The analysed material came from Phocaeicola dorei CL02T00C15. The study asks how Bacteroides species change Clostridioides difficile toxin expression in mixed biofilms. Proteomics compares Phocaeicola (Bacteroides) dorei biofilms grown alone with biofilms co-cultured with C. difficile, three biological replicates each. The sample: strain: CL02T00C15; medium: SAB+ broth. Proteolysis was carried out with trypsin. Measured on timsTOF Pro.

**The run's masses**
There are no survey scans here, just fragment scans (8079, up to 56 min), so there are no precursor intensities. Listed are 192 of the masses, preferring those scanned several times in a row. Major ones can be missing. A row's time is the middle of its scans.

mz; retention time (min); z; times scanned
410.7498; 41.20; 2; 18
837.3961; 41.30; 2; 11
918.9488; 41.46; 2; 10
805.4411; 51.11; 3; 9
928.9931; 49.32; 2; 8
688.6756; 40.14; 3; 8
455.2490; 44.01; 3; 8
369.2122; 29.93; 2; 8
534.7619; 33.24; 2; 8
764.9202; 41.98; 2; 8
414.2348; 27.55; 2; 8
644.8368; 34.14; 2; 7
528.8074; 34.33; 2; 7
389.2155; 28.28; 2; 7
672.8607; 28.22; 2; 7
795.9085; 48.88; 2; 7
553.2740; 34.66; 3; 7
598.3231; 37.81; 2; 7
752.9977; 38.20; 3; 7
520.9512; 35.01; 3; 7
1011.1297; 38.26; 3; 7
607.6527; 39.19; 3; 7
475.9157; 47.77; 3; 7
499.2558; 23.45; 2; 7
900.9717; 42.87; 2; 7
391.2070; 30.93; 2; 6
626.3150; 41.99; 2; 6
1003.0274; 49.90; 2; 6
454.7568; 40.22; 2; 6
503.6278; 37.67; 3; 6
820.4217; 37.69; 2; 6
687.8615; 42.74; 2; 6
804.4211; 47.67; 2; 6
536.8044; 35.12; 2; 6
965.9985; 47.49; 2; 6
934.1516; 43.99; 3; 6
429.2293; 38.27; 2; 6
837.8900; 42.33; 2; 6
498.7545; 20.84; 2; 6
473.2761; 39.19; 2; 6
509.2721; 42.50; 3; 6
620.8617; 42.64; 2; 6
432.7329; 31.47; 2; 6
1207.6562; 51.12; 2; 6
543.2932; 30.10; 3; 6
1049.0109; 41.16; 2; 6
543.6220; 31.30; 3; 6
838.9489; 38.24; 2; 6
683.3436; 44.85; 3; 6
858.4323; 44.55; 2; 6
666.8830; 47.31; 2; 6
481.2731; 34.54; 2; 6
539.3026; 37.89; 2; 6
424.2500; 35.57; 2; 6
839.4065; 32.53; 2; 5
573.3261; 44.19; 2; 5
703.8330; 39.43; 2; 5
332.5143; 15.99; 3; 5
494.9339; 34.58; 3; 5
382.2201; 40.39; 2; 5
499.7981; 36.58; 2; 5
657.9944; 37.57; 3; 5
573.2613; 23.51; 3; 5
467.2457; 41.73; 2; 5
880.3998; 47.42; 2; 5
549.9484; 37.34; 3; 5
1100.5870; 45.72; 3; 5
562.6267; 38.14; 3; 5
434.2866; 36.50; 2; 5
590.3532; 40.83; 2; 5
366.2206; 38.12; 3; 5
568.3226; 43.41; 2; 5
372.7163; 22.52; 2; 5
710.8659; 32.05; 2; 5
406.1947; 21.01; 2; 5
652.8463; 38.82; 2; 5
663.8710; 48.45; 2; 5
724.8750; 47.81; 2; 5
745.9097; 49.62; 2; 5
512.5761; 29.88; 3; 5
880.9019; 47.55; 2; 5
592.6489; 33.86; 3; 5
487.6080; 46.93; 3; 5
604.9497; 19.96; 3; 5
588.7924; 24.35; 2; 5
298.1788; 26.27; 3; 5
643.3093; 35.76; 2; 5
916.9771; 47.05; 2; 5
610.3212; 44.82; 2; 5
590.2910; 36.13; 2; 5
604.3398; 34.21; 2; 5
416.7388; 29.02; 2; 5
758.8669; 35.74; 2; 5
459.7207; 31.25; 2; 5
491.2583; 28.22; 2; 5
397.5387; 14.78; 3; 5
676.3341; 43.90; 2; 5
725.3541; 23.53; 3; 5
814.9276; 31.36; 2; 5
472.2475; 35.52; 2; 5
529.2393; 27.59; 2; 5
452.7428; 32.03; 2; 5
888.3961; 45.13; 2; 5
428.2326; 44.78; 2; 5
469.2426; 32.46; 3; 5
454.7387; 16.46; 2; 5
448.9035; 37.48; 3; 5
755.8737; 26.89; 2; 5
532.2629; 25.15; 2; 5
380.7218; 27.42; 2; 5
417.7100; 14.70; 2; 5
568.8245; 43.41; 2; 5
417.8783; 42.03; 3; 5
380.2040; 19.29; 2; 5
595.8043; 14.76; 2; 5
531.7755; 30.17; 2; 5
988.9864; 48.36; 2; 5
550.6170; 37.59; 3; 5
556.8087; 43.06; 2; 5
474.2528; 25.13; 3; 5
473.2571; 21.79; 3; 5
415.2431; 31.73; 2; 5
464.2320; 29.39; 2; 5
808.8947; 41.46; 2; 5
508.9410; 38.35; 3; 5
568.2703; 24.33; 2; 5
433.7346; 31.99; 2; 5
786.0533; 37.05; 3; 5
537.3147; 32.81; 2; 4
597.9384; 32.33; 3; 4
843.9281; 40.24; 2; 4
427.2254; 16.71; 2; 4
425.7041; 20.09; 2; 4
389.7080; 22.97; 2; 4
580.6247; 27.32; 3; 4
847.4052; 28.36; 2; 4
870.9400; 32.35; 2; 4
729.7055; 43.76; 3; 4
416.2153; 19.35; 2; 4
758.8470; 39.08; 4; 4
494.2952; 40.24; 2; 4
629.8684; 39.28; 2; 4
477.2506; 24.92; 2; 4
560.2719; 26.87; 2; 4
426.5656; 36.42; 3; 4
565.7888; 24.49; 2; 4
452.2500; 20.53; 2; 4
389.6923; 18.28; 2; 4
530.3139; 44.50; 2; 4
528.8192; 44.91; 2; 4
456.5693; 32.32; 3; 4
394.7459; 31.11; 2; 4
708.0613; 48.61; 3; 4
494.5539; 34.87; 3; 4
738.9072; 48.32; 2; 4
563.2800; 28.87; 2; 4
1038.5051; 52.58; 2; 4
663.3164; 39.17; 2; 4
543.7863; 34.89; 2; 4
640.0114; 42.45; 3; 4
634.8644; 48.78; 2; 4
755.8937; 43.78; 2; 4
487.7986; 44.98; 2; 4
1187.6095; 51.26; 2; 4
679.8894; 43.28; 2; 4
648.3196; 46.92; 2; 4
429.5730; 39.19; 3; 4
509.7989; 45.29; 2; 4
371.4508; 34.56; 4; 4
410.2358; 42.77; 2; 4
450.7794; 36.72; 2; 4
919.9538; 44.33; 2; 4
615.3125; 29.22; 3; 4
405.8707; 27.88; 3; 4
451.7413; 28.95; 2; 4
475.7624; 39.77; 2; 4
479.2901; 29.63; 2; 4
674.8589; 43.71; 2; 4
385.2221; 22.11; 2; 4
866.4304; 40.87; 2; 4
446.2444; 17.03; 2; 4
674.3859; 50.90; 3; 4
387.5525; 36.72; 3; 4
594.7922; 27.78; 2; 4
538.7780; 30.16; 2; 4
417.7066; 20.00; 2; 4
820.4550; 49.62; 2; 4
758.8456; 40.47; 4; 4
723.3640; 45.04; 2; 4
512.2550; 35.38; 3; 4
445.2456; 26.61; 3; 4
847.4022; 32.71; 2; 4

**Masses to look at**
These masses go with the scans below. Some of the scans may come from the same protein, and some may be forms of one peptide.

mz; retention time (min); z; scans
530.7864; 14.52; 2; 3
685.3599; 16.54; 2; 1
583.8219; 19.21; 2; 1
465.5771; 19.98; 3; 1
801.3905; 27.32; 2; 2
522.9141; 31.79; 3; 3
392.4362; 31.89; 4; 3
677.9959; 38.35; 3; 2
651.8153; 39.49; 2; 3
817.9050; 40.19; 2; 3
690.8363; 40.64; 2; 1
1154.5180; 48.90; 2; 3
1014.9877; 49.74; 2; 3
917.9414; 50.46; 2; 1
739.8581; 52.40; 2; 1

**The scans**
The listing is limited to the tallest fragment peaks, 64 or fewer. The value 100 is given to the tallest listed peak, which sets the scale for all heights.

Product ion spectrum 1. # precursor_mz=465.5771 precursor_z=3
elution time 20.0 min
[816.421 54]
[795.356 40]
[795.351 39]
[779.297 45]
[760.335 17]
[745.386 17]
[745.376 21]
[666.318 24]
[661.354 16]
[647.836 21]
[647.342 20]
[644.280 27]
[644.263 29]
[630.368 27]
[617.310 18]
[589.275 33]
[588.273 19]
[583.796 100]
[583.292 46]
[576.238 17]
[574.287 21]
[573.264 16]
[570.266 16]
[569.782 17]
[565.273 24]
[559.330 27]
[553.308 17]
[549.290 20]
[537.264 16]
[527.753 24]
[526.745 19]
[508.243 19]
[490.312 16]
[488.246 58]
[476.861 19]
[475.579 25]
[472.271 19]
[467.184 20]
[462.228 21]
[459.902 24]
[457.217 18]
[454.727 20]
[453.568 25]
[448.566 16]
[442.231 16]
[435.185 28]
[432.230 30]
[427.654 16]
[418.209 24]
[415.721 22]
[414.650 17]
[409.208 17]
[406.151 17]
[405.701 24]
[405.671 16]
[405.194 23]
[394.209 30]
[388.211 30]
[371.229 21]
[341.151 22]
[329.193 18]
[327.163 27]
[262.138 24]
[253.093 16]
Candidate: TKLEKEEQFDK, 0.99
Assignments: 262.138 (y2) | 409.208 (y3) | 459.902 (precursor-NH3+++) | 462.228 (y7++) | 472.271 (b4) | 526.745 (y8++) | 537.264 (y4) | 574.287 (y9-H2O++) | 583.292 (y9++) | 647.342 (y10++) | 666.318 (y5) | 795.351 (y6)

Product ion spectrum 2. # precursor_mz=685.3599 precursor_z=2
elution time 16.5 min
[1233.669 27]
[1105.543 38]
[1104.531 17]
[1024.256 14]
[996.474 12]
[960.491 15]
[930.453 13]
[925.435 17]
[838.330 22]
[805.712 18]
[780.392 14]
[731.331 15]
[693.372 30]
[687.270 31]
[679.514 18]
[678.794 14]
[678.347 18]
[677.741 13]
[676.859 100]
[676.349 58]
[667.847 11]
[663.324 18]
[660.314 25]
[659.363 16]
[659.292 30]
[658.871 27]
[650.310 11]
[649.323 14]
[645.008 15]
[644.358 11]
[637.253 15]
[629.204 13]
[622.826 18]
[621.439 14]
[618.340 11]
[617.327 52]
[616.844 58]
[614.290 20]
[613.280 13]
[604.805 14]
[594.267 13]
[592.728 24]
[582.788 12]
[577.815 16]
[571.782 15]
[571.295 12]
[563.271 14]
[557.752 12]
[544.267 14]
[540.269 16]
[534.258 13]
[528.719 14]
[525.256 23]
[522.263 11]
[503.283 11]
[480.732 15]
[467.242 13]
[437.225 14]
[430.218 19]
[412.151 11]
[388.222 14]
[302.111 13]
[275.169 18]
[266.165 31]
Candidate: HKAEQVSSEVAGK, 0.98
Assignments: 266.165 (b2) | 275.169 (y3) | 503.283 (y5) | 544.267 (y11-NH3++) | 660.314 (y7-NH3) | 676.349 (precursor-H2O++) | 693.372 (b6) | 780.392 (b7) | 996.474 (b9) | 1104.531 (y11)

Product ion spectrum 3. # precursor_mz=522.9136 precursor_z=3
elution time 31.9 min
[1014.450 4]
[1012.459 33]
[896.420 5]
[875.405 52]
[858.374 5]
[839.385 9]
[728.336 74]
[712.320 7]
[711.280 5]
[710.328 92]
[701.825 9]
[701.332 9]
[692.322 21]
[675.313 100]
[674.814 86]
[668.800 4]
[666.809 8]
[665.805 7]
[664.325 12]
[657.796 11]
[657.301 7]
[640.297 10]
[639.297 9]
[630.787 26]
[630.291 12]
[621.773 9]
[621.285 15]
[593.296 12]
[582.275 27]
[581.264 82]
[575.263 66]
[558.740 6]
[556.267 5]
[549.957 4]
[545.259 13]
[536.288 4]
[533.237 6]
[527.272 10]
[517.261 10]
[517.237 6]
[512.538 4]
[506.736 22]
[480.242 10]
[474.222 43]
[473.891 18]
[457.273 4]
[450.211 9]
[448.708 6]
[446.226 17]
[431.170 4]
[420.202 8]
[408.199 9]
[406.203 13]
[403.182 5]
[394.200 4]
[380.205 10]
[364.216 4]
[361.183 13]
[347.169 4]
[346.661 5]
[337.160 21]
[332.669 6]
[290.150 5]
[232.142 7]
Candidate: FAAQHHFFGYEGR, 0.99
Assignments: 232.142 (y2) | 290.150 (b3) | 337.160 (int AQH) | 346.661 (b6++) | 361.183 (y3) | 403.182 (int QHH) | 408.199 (int AAQH) | 420.202 (b7++) | 450.211 (y11+++) | 473.891 (y12+++) | 474.222 (int AQHH) | 506.736 (y8++) | 517.237 (precursor-NH3+++) | 575.263 (y9++) | 581.264 (y5) | 630.291 (y10-H2O++) | 630.787 (y10-NH3++) | 639.297 (y10++) | 665.805 (y11-H2O++) | 674.814 (y11++) | 675.313 (y11++ 13C) | 692.322 (b6) | 701.332 (y12-H2O++) | 701.825 (y12-NH3++) | 710.328 (y12++) | 728.336 (y6) | 839.385 (b7) | 858.374 (y7-NH3) | 875.405 (y7) | 1012.459 (y8)

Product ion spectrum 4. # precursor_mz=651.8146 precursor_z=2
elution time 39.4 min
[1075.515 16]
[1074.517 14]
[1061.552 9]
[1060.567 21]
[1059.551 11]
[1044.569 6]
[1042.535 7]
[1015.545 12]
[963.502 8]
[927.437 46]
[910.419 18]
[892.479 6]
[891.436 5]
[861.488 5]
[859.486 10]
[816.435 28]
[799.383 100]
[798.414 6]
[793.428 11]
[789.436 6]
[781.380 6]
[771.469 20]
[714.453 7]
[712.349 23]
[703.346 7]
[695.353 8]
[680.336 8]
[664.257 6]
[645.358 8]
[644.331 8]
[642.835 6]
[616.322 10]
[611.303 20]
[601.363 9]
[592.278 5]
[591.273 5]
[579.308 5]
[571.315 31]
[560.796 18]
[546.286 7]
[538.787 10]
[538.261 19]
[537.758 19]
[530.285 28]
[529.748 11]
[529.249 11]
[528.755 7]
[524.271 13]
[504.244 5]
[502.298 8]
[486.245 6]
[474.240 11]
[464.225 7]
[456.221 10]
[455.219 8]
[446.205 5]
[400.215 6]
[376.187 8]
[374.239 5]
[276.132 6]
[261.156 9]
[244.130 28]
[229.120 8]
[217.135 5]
Candidate: DLFQSTSYDVK, 0.99
Assignments: 229.120 (b2) | 376.187 (b3) | 455.219 (y8-H2O++) | 464.225 (y8++) | 504.244 (b4) | 524.271 (y4) | 528.755 (y9-H2O++) | 529.249 (y9-NH3++) | 529.748 (y9-NH3++ 13C) | 537.758 (y9++) | 538.261 (y9++ 13C) | 591.273 (b5) | 611.303 (y5) | 712.349 (y6) | 781.380 (y7-H2O) | 799.383 (y7) | 910.419 (y8-NH3) | 927.437 (y8) | 1074.517 (y9) | 1075.515 (y9 13C)
Likely co-fragmented peptide: GMVDEGLVQINK/2 at m/z 651.84, with 261.156 (y2) | 374.239 (y3) | 502.298 (y4) | 601.363 (y5) | 714.453 (y6) | 771.469 (y7) | 1015.545 (y9)

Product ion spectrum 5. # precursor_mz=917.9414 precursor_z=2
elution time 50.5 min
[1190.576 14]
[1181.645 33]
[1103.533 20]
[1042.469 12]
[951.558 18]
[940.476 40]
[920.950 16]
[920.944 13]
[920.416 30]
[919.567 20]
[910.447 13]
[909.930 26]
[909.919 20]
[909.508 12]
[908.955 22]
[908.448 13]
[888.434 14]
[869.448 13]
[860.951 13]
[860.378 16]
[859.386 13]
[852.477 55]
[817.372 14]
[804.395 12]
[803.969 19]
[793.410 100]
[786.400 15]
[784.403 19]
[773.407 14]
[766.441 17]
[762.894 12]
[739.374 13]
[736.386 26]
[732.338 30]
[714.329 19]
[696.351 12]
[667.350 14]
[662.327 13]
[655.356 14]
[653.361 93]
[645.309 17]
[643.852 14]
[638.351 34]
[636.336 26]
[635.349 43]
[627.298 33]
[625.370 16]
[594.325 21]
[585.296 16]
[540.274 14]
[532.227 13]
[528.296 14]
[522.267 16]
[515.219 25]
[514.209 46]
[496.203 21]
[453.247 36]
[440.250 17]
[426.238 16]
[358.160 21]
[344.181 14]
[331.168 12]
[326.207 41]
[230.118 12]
Candidate: DIESSLSYFGPDYTIK, 0.90
Assignments: 358.160 (b3) | 514.209 (b5-H2O) | 532.227 (b5) | 627.298 (b6-H2O) | 645.309 (b6) | 714.329 (b7-H2O) | 732.338 (b7) | 736.386 (y6) | 739.374 (y13++) | 793.410 (y7) | 940.476 (y8) | 1042.469 (b9) | 1103.533 (y9) | 1190.576 (y10)

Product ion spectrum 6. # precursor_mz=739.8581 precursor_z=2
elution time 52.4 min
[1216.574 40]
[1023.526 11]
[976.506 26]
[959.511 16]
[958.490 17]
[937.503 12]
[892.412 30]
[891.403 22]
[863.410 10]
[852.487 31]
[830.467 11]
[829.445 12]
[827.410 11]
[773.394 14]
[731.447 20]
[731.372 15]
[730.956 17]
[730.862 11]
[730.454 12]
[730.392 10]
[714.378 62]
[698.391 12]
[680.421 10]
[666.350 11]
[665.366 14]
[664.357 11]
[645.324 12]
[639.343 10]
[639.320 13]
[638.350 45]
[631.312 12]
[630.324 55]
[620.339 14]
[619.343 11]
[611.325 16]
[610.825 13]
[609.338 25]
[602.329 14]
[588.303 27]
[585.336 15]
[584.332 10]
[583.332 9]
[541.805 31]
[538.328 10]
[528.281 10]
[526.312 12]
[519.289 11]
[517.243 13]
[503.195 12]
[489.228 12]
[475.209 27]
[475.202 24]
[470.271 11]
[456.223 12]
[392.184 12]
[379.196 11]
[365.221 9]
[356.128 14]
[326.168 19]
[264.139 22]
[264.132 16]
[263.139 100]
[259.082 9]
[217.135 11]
Candidate: GYAYDMLQFIEK selected as M+1, 0.50
Assignments: 264.132 (a3) | 519.289 (y4-NH3) | 664.357 (y5) | 665.366 (y5 13C) | 1023.526 (y8)

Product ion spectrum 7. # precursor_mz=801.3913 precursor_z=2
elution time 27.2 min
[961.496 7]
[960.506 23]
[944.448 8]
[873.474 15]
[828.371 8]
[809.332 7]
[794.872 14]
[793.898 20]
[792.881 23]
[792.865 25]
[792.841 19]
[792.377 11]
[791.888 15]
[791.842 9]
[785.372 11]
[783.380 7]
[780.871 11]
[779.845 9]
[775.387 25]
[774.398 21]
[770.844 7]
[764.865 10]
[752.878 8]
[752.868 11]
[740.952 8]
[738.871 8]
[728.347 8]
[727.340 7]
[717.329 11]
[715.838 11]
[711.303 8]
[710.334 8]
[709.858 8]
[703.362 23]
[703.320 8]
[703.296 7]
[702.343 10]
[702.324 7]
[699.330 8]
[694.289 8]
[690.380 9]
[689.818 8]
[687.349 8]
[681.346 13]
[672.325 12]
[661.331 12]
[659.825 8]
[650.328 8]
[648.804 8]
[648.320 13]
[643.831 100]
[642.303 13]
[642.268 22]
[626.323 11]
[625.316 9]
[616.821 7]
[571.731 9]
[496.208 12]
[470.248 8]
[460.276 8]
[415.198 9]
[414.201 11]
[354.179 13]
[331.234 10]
Candidate: EGEPTQSVADQEAIK, 0.99
Assignments: 331.234 (y3) | 414.201 (int PTQS) | 460.276 (y4) | 496.208 (b5-H2O) | 642.268 (b6) | 643.831 (y12++) | 703.362 (y6) | 711.303 (b7-H2O) | 728.347 (y14-NH3++) | 774.398 (y7) | 792.377 (precursor-H2O++) | 792.865 (precursor-NH3++) | 828.371 (b8) | 873.474 (y8) | 960.506 (y9)

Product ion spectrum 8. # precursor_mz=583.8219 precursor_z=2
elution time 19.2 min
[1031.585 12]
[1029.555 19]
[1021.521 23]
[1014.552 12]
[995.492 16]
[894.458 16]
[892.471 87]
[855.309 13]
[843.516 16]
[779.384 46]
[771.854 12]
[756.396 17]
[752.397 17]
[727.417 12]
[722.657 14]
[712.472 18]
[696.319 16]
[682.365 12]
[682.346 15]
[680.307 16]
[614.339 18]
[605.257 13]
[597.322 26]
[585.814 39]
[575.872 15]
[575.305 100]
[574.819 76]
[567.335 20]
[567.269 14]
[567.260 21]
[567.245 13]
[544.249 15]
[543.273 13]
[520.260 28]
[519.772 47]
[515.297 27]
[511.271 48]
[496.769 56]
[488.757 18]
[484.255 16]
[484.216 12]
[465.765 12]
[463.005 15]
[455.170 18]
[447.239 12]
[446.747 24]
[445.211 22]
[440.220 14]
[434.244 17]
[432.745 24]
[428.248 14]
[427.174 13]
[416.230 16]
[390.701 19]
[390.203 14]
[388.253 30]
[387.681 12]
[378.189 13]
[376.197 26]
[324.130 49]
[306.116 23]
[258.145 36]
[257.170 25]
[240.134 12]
Candidate: HGEMKPVIQK, 0.98
Assignments: 258.145 (y2-NH3) | 306.116 (b3-H2O) | 324.130 (b3) | 388.253 (y3) | 390.203 (b7++) | 427.174 (a4) | 446.747 (b8++) | 455.170 (b4) | 515.297 (y9++) | 574.819 (precursor-H2O++) | 575.305 (precursor-NH3++) | 680.307 (b6) | 712.472 (y6) | 779.384 (b7) | 843.516 (y7) | 892.471 (b8)

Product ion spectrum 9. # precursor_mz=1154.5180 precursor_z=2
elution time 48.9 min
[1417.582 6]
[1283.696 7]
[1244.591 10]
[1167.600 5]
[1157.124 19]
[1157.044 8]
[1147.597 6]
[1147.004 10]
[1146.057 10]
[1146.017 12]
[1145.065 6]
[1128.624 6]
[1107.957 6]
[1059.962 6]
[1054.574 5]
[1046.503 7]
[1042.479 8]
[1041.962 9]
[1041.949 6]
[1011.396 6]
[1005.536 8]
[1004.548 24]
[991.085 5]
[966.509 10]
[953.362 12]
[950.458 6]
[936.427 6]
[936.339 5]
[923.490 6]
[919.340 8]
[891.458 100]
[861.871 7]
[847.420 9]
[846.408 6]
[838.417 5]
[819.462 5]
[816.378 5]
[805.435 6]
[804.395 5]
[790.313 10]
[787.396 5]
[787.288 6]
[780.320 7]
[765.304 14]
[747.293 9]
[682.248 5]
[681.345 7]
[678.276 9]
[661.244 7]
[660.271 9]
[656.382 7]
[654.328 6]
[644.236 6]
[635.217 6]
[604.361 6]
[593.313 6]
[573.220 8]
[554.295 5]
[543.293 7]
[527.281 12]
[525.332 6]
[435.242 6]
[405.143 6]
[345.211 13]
Candidate: IDGDNYSGMGMYIPNSFTTPK, 0.90
Assignments: 345.211 (y3) | 660.271 (b6-H2O) | 661.244 (b6-NH3) | 678.276 (b6) | 747.293 (b7-H2O) | 765.304 (b7) | 891.458 (y8) | 936.339 (b9-NH3) | 953.362 (b9) | 1004.548 (y9) | 1146.017 (precursor-NH3++) | 1167.600 (y10) | 1417.582 (b13)

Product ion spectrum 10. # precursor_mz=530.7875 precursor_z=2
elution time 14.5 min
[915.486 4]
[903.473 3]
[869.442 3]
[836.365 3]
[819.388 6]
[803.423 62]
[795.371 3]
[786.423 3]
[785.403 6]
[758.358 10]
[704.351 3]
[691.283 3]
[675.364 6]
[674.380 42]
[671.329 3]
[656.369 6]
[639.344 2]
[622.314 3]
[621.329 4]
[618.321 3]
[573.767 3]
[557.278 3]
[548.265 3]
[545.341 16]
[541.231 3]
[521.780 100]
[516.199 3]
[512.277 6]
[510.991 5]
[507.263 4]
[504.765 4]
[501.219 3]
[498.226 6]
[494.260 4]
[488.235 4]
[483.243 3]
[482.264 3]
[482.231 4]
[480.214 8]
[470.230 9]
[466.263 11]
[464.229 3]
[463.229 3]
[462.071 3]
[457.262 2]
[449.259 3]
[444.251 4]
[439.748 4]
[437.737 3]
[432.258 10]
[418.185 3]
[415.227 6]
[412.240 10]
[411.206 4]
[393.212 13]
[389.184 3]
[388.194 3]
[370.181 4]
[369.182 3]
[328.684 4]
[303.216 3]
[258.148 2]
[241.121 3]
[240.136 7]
Candidate: KEEELEKR, 0.85; EKEELEKR, 0.15
Assignments (top candidate): 240.136 (b2-H2O) | 241.121 (b2-NH3) | 258.148 (b2) | 303.216 (y2) | 328.684 (y5-H2O++) | 369.182 (b3-H2O) | 393.212 (y6-H2O++) | 415.227 (y3-NH3) | 432.258 (y3) | 498.226 (b4-H2O) | 501.219 (int EEEL) | 521.780 (precursor-H2O++) | 545.341 (y4) | 656.369 (y5-H2O) | 674.380 (y5) | 758.358 (b6) | 785.403 (y6-H2O) | 803.423 (y6) | 869.442 (b7-NH3)

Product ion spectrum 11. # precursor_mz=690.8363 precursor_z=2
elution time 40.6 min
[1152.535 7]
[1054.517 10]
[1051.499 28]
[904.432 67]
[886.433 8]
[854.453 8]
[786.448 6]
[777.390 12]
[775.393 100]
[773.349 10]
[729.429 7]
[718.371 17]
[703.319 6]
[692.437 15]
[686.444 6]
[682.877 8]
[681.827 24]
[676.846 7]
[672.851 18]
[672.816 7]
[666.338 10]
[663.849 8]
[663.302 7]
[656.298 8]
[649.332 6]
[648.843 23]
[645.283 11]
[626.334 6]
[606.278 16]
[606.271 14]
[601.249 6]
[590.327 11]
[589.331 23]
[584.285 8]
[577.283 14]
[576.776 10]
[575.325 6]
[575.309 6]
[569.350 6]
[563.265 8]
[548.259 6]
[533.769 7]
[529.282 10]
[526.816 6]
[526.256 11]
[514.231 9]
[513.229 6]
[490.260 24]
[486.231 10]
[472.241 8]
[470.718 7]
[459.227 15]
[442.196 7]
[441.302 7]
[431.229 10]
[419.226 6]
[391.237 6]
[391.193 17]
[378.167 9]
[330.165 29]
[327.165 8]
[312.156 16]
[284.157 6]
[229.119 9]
Candidate: DLTFEGEVVESR, 0.99
Assignments: 229.119 (b2) | 312.156 (b3-H2O) | 330.165 (b3) | 378.167 (int TFE) | 391.193 (y3) | 459.227 (b4-H2O) | 490.260 (y4) | 526.256 (y9++) | 576.776 (y10++) | 577.283 (y10++ 13C) | 589.331 (y5) | 606.278 (b5) | 645.283 (b6-H2O) | 663.302 (b6) | 681.827 (precursor-H2O++) | 718.371 (y6) | 775.393 (y7) | 886.433 (y8-H2O) | 904.432 (y8) | 1051.499 (y9) | 1152.535 (y10)

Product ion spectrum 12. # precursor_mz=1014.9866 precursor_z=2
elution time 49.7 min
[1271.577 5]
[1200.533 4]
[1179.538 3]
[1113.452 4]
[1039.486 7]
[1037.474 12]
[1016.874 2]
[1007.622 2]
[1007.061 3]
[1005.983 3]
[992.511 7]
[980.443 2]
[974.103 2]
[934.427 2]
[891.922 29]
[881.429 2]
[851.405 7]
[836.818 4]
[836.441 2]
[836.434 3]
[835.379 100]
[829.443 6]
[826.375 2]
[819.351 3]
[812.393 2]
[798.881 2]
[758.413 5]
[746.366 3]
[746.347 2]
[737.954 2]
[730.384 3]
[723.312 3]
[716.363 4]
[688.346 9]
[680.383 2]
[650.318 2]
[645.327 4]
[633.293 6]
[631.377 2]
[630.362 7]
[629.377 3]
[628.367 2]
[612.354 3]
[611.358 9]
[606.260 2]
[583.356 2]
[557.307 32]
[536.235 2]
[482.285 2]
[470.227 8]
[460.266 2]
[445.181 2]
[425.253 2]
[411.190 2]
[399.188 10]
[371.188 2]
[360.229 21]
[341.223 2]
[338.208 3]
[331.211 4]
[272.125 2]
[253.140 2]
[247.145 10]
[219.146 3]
Candidate: FVIPTAEAYGEYMPEGVR, 0.99
Assignments: 219.146 (a2) | 247.145 (b2) | 272.125 (int AEA) | 331.211 (y3) | 360.229 (b3) | 399.188 (int PTAE) | 470.227 (int PTAEA) | 557.307 (y5) | 611.358 (b6-H2O) | 629.377 (b6) | 633.293 (int PTAEAY) | 688.346 (y6) | 758.413 (b7) | 826.375 (y15-H2O++) | 829.443 (b8) | 835.379 (y15++) | 851.405 (y7) | 891.922 (y16++) | 980.443 (y8) | 992.511 (b9) | 1005.983 (precursor-H2O++) | 1037.474 (y9) | 1200.533 (y10) | 1271.577 (y11)

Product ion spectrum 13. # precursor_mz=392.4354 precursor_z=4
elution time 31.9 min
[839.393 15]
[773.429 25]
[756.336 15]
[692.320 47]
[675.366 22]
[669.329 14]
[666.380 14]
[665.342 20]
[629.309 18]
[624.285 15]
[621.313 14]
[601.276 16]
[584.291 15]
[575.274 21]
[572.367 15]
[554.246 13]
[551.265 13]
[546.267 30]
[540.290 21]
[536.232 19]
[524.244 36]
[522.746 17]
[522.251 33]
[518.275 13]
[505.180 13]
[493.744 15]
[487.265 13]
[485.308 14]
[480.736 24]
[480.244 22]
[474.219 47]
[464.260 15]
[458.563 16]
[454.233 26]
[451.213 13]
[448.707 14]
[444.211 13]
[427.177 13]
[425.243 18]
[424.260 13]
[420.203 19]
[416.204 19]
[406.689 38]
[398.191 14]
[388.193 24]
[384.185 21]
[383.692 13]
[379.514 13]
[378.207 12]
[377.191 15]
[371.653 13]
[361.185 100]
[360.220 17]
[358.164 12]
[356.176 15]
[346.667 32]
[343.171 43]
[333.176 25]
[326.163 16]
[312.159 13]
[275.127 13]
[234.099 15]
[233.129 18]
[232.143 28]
The same neutral mass as scan 3, at another charge and at about the same time. Recurring here: scan 3's b6, b6++, b7, b7++, y2, y3 and y9++.
Candidate: FAAQHHFFGYEGR, 0.99
Assignments: 232.143 (y2) | 343.171 (y3-H2O) | 346.667 (b6++) | 361.185 (y3) | 420.203 (b7++) | 493.744 (b8++) | 522.251 (b9++) | 524.244 (y4) | 575.274 (y9++) | 692.320 (b6) | 839.393 (b7)

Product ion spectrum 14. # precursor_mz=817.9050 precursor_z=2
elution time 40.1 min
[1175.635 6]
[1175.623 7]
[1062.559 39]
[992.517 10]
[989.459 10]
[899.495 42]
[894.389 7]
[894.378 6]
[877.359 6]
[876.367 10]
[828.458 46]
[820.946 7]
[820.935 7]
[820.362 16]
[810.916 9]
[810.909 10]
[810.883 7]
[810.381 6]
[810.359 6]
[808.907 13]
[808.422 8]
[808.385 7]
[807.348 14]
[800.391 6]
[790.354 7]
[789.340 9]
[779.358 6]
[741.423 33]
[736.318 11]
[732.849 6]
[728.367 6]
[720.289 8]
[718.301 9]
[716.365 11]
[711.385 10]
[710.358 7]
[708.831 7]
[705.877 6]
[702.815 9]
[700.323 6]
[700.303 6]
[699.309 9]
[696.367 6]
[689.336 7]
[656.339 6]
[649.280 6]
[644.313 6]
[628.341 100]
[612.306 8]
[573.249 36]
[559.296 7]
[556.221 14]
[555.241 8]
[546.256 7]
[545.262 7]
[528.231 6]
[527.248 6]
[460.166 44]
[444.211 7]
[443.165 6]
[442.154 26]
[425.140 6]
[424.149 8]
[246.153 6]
Candidate: ENSEIYASLPEGVAR, 0.99
Assignments: 246.153 (y2) | 442.154 (b4-H2O) | 444.211 (int NSEI) | 460.166 (b4) | 555.241 (b5-H2O) | 556.221 (b5-NH3) | 573.249 (b5) | 628.341 (y6) | 696.367 (y13++) | 718.301 (b6-H2O) | 736.318 (b6) | 741.423 (y7) | 779.358 (a7) | 789.340 (b7-H2O) | 807.348 (b7) | 808.907 (precursor-H2O++) | 828.458 (y8) | 876.367 (b8-H2O) | 877.359 (b8-NH3) | 894.389 (b8) | 899.495 (y9) | 989.459 (b9-H2O) | 1062.559 (y10) | 1175.635 (y11)

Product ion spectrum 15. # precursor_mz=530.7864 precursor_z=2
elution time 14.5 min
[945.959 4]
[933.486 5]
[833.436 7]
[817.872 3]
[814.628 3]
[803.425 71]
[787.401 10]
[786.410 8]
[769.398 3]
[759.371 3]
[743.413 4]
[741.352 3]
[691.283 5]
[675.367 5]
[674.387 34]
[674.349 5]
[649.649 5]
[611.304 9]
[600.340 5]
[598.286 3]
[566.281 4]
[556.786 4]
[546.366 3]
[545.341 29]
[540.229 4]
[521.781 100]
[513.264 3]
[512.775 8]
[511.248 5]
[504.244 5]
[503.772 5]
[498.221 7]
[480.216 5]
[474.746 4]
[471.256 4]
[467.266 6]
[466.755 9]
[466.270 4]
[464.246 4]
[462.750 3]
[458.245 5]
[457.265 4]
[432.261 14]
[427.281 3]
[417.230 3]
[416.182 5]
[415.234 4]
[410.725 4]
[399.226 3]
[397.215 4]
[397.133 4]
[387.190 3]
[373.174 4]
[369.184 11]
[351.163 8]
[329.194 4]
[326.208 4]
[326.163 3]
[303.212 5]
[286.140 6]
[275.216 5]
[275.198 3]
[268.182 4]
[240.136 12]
Candidate: EKEELEKR, 0.40; KEEELEKR, 0.30
Assignments (top candidate): 240.136 (b2-H2O) | 303.212 (y2) | 369.184 (b3-H2O) | 387.190 (b3) | 415.234 (y3-NH3) | 432.261 (y3) | 457.265 (y7-H2O++) | 466.270 (y7++) | 498.221 (b4-H2O) | 521.781 (precursor-H2O++) | 545.341 (y4) | 611.304 (b5-H2O) | 674.387 (y5) | 786.410 (y6-NH3) | 803.425 (y6)

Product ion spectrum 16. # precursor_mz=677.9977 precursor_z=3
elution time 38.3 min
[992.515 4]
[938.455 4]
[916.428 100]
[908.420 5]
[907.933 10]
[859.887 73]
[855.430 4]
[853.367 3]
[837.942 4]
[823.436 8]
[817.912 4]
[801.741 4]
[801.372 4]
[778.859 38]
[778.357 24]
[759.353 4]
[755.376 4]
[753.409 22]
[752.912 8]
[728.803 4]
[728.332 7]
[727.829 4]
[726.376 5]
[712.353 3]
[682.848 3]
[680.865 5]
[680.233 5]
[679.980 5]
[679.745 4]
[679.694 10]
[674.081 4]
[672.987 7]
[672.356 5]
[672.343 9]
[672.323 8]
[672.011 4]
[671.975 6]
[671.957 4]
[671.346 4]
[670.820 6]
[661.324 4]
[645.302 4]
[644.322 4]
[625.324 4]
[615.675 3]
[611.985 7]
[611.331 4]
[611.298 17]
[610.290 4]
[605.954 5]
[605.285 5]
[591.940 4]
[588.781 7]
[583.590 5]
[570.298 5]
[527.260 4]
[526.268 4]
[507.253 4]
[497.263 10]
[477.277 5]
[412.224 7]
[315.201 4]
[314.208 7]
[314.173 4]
Candidate: TVIYTDYTHDPTSSLYR, 0.99
Assignments: 314.208 (b3) | 412.224 (y7++) | 477.277 (b4) | 588.781 (y10++) | 605.285 (b10++) | 625.324 (y5) | 661.324 (y11-H2O++) | 672.323 (precursor-NH3+++) | 726.376 (y6) | 727.829 (y12++) | 728.332 (y12++ 13C) | 778.357 (y13++) | 778.859 (y13++ 13C) | 823.436 (y7) | 859.887 (y14++) | 907.933 (y15-NH3++) | 916.428 (y15++) | 938.455 (y8)

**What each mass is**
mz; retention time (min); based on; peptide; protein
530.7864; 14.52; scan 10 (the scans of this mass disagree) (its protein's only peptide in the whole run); KEEELEKR; Uncharacterized protein (A0AA95HVK4) (rests on one peptide)
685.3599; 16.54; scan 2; HKAEQVSSEVAGK; YtxH domain-containing protein (A0A076IWA2)
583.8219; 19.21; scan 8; HGEMKPVIQK; pfp
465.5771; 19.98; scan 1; TKLEKEEQFDK; pfp
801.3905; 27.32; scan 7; EGEPTQSVADQEAIK; pfp
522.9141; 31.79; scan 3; FAAQHHFFGYEGR; pfp
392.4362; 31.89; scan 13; FAAQHHFFGYEGR; pfp
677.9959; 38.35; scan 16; TVIYTDYTHDPTSSLYR; Clostripain-related cysteine peptidase (A0AAE4LSF3)
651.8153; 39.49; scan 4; DLFQSTSYDVK; PepSY-like domain-containing protein (A0A076IPP3)
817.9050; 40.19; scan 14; ENSEIYASLPEGVAR; pfp
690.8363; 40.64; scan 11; DLTFEGEVVESR; Peptidyl-prolyl cis-trans isomerase (A0A5C6LL87)
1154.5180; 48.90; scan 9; IDGDNYSGMGMYIPNSFTTPK; Clostripain-related cysteine peptidase (A0AAE4LSF3)
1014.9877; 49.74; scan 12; FVIPTAEAYGEYMPEGVR; Peptidyl-prolyl cis-trans isomerase (A0A5C6LL87)
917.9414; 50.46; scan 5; DIESSLSYFGPDYTIK; nanU
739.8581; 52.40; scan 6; GYAYDMLQFIEK selected as M+1 (uncertain); Clostripain-related cysteine peptidase (A0AAE4LSF3), if the peptide is right

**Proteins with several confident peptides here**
- Scans 1, 3, 7, 8, 13 and 14: 5 peptides of Pyrophosphate--fructose 6-phosphate 1-phosphotransferase (pfp, A0AB35C4Z3). These scans cover residues 29-43, 142-152, 353-367, 411-423 and 484-493 of its 547 residues.
- Scans 9 and 16: 2 peptides of Clostripain-related cysteine peptidase (RVH45_04205, A0AAE4LSF3). These scans cover residues 354-391 of its 420 residues. Scan 6 may belong here too.
- Scans 11 and 12: 2 peptides of Peptidyl-prolyl cis-trans isomerase (FSA04_00340, A0A5C6LL87). These scans cover residues 60-77 and 135-146 of its 192 residues.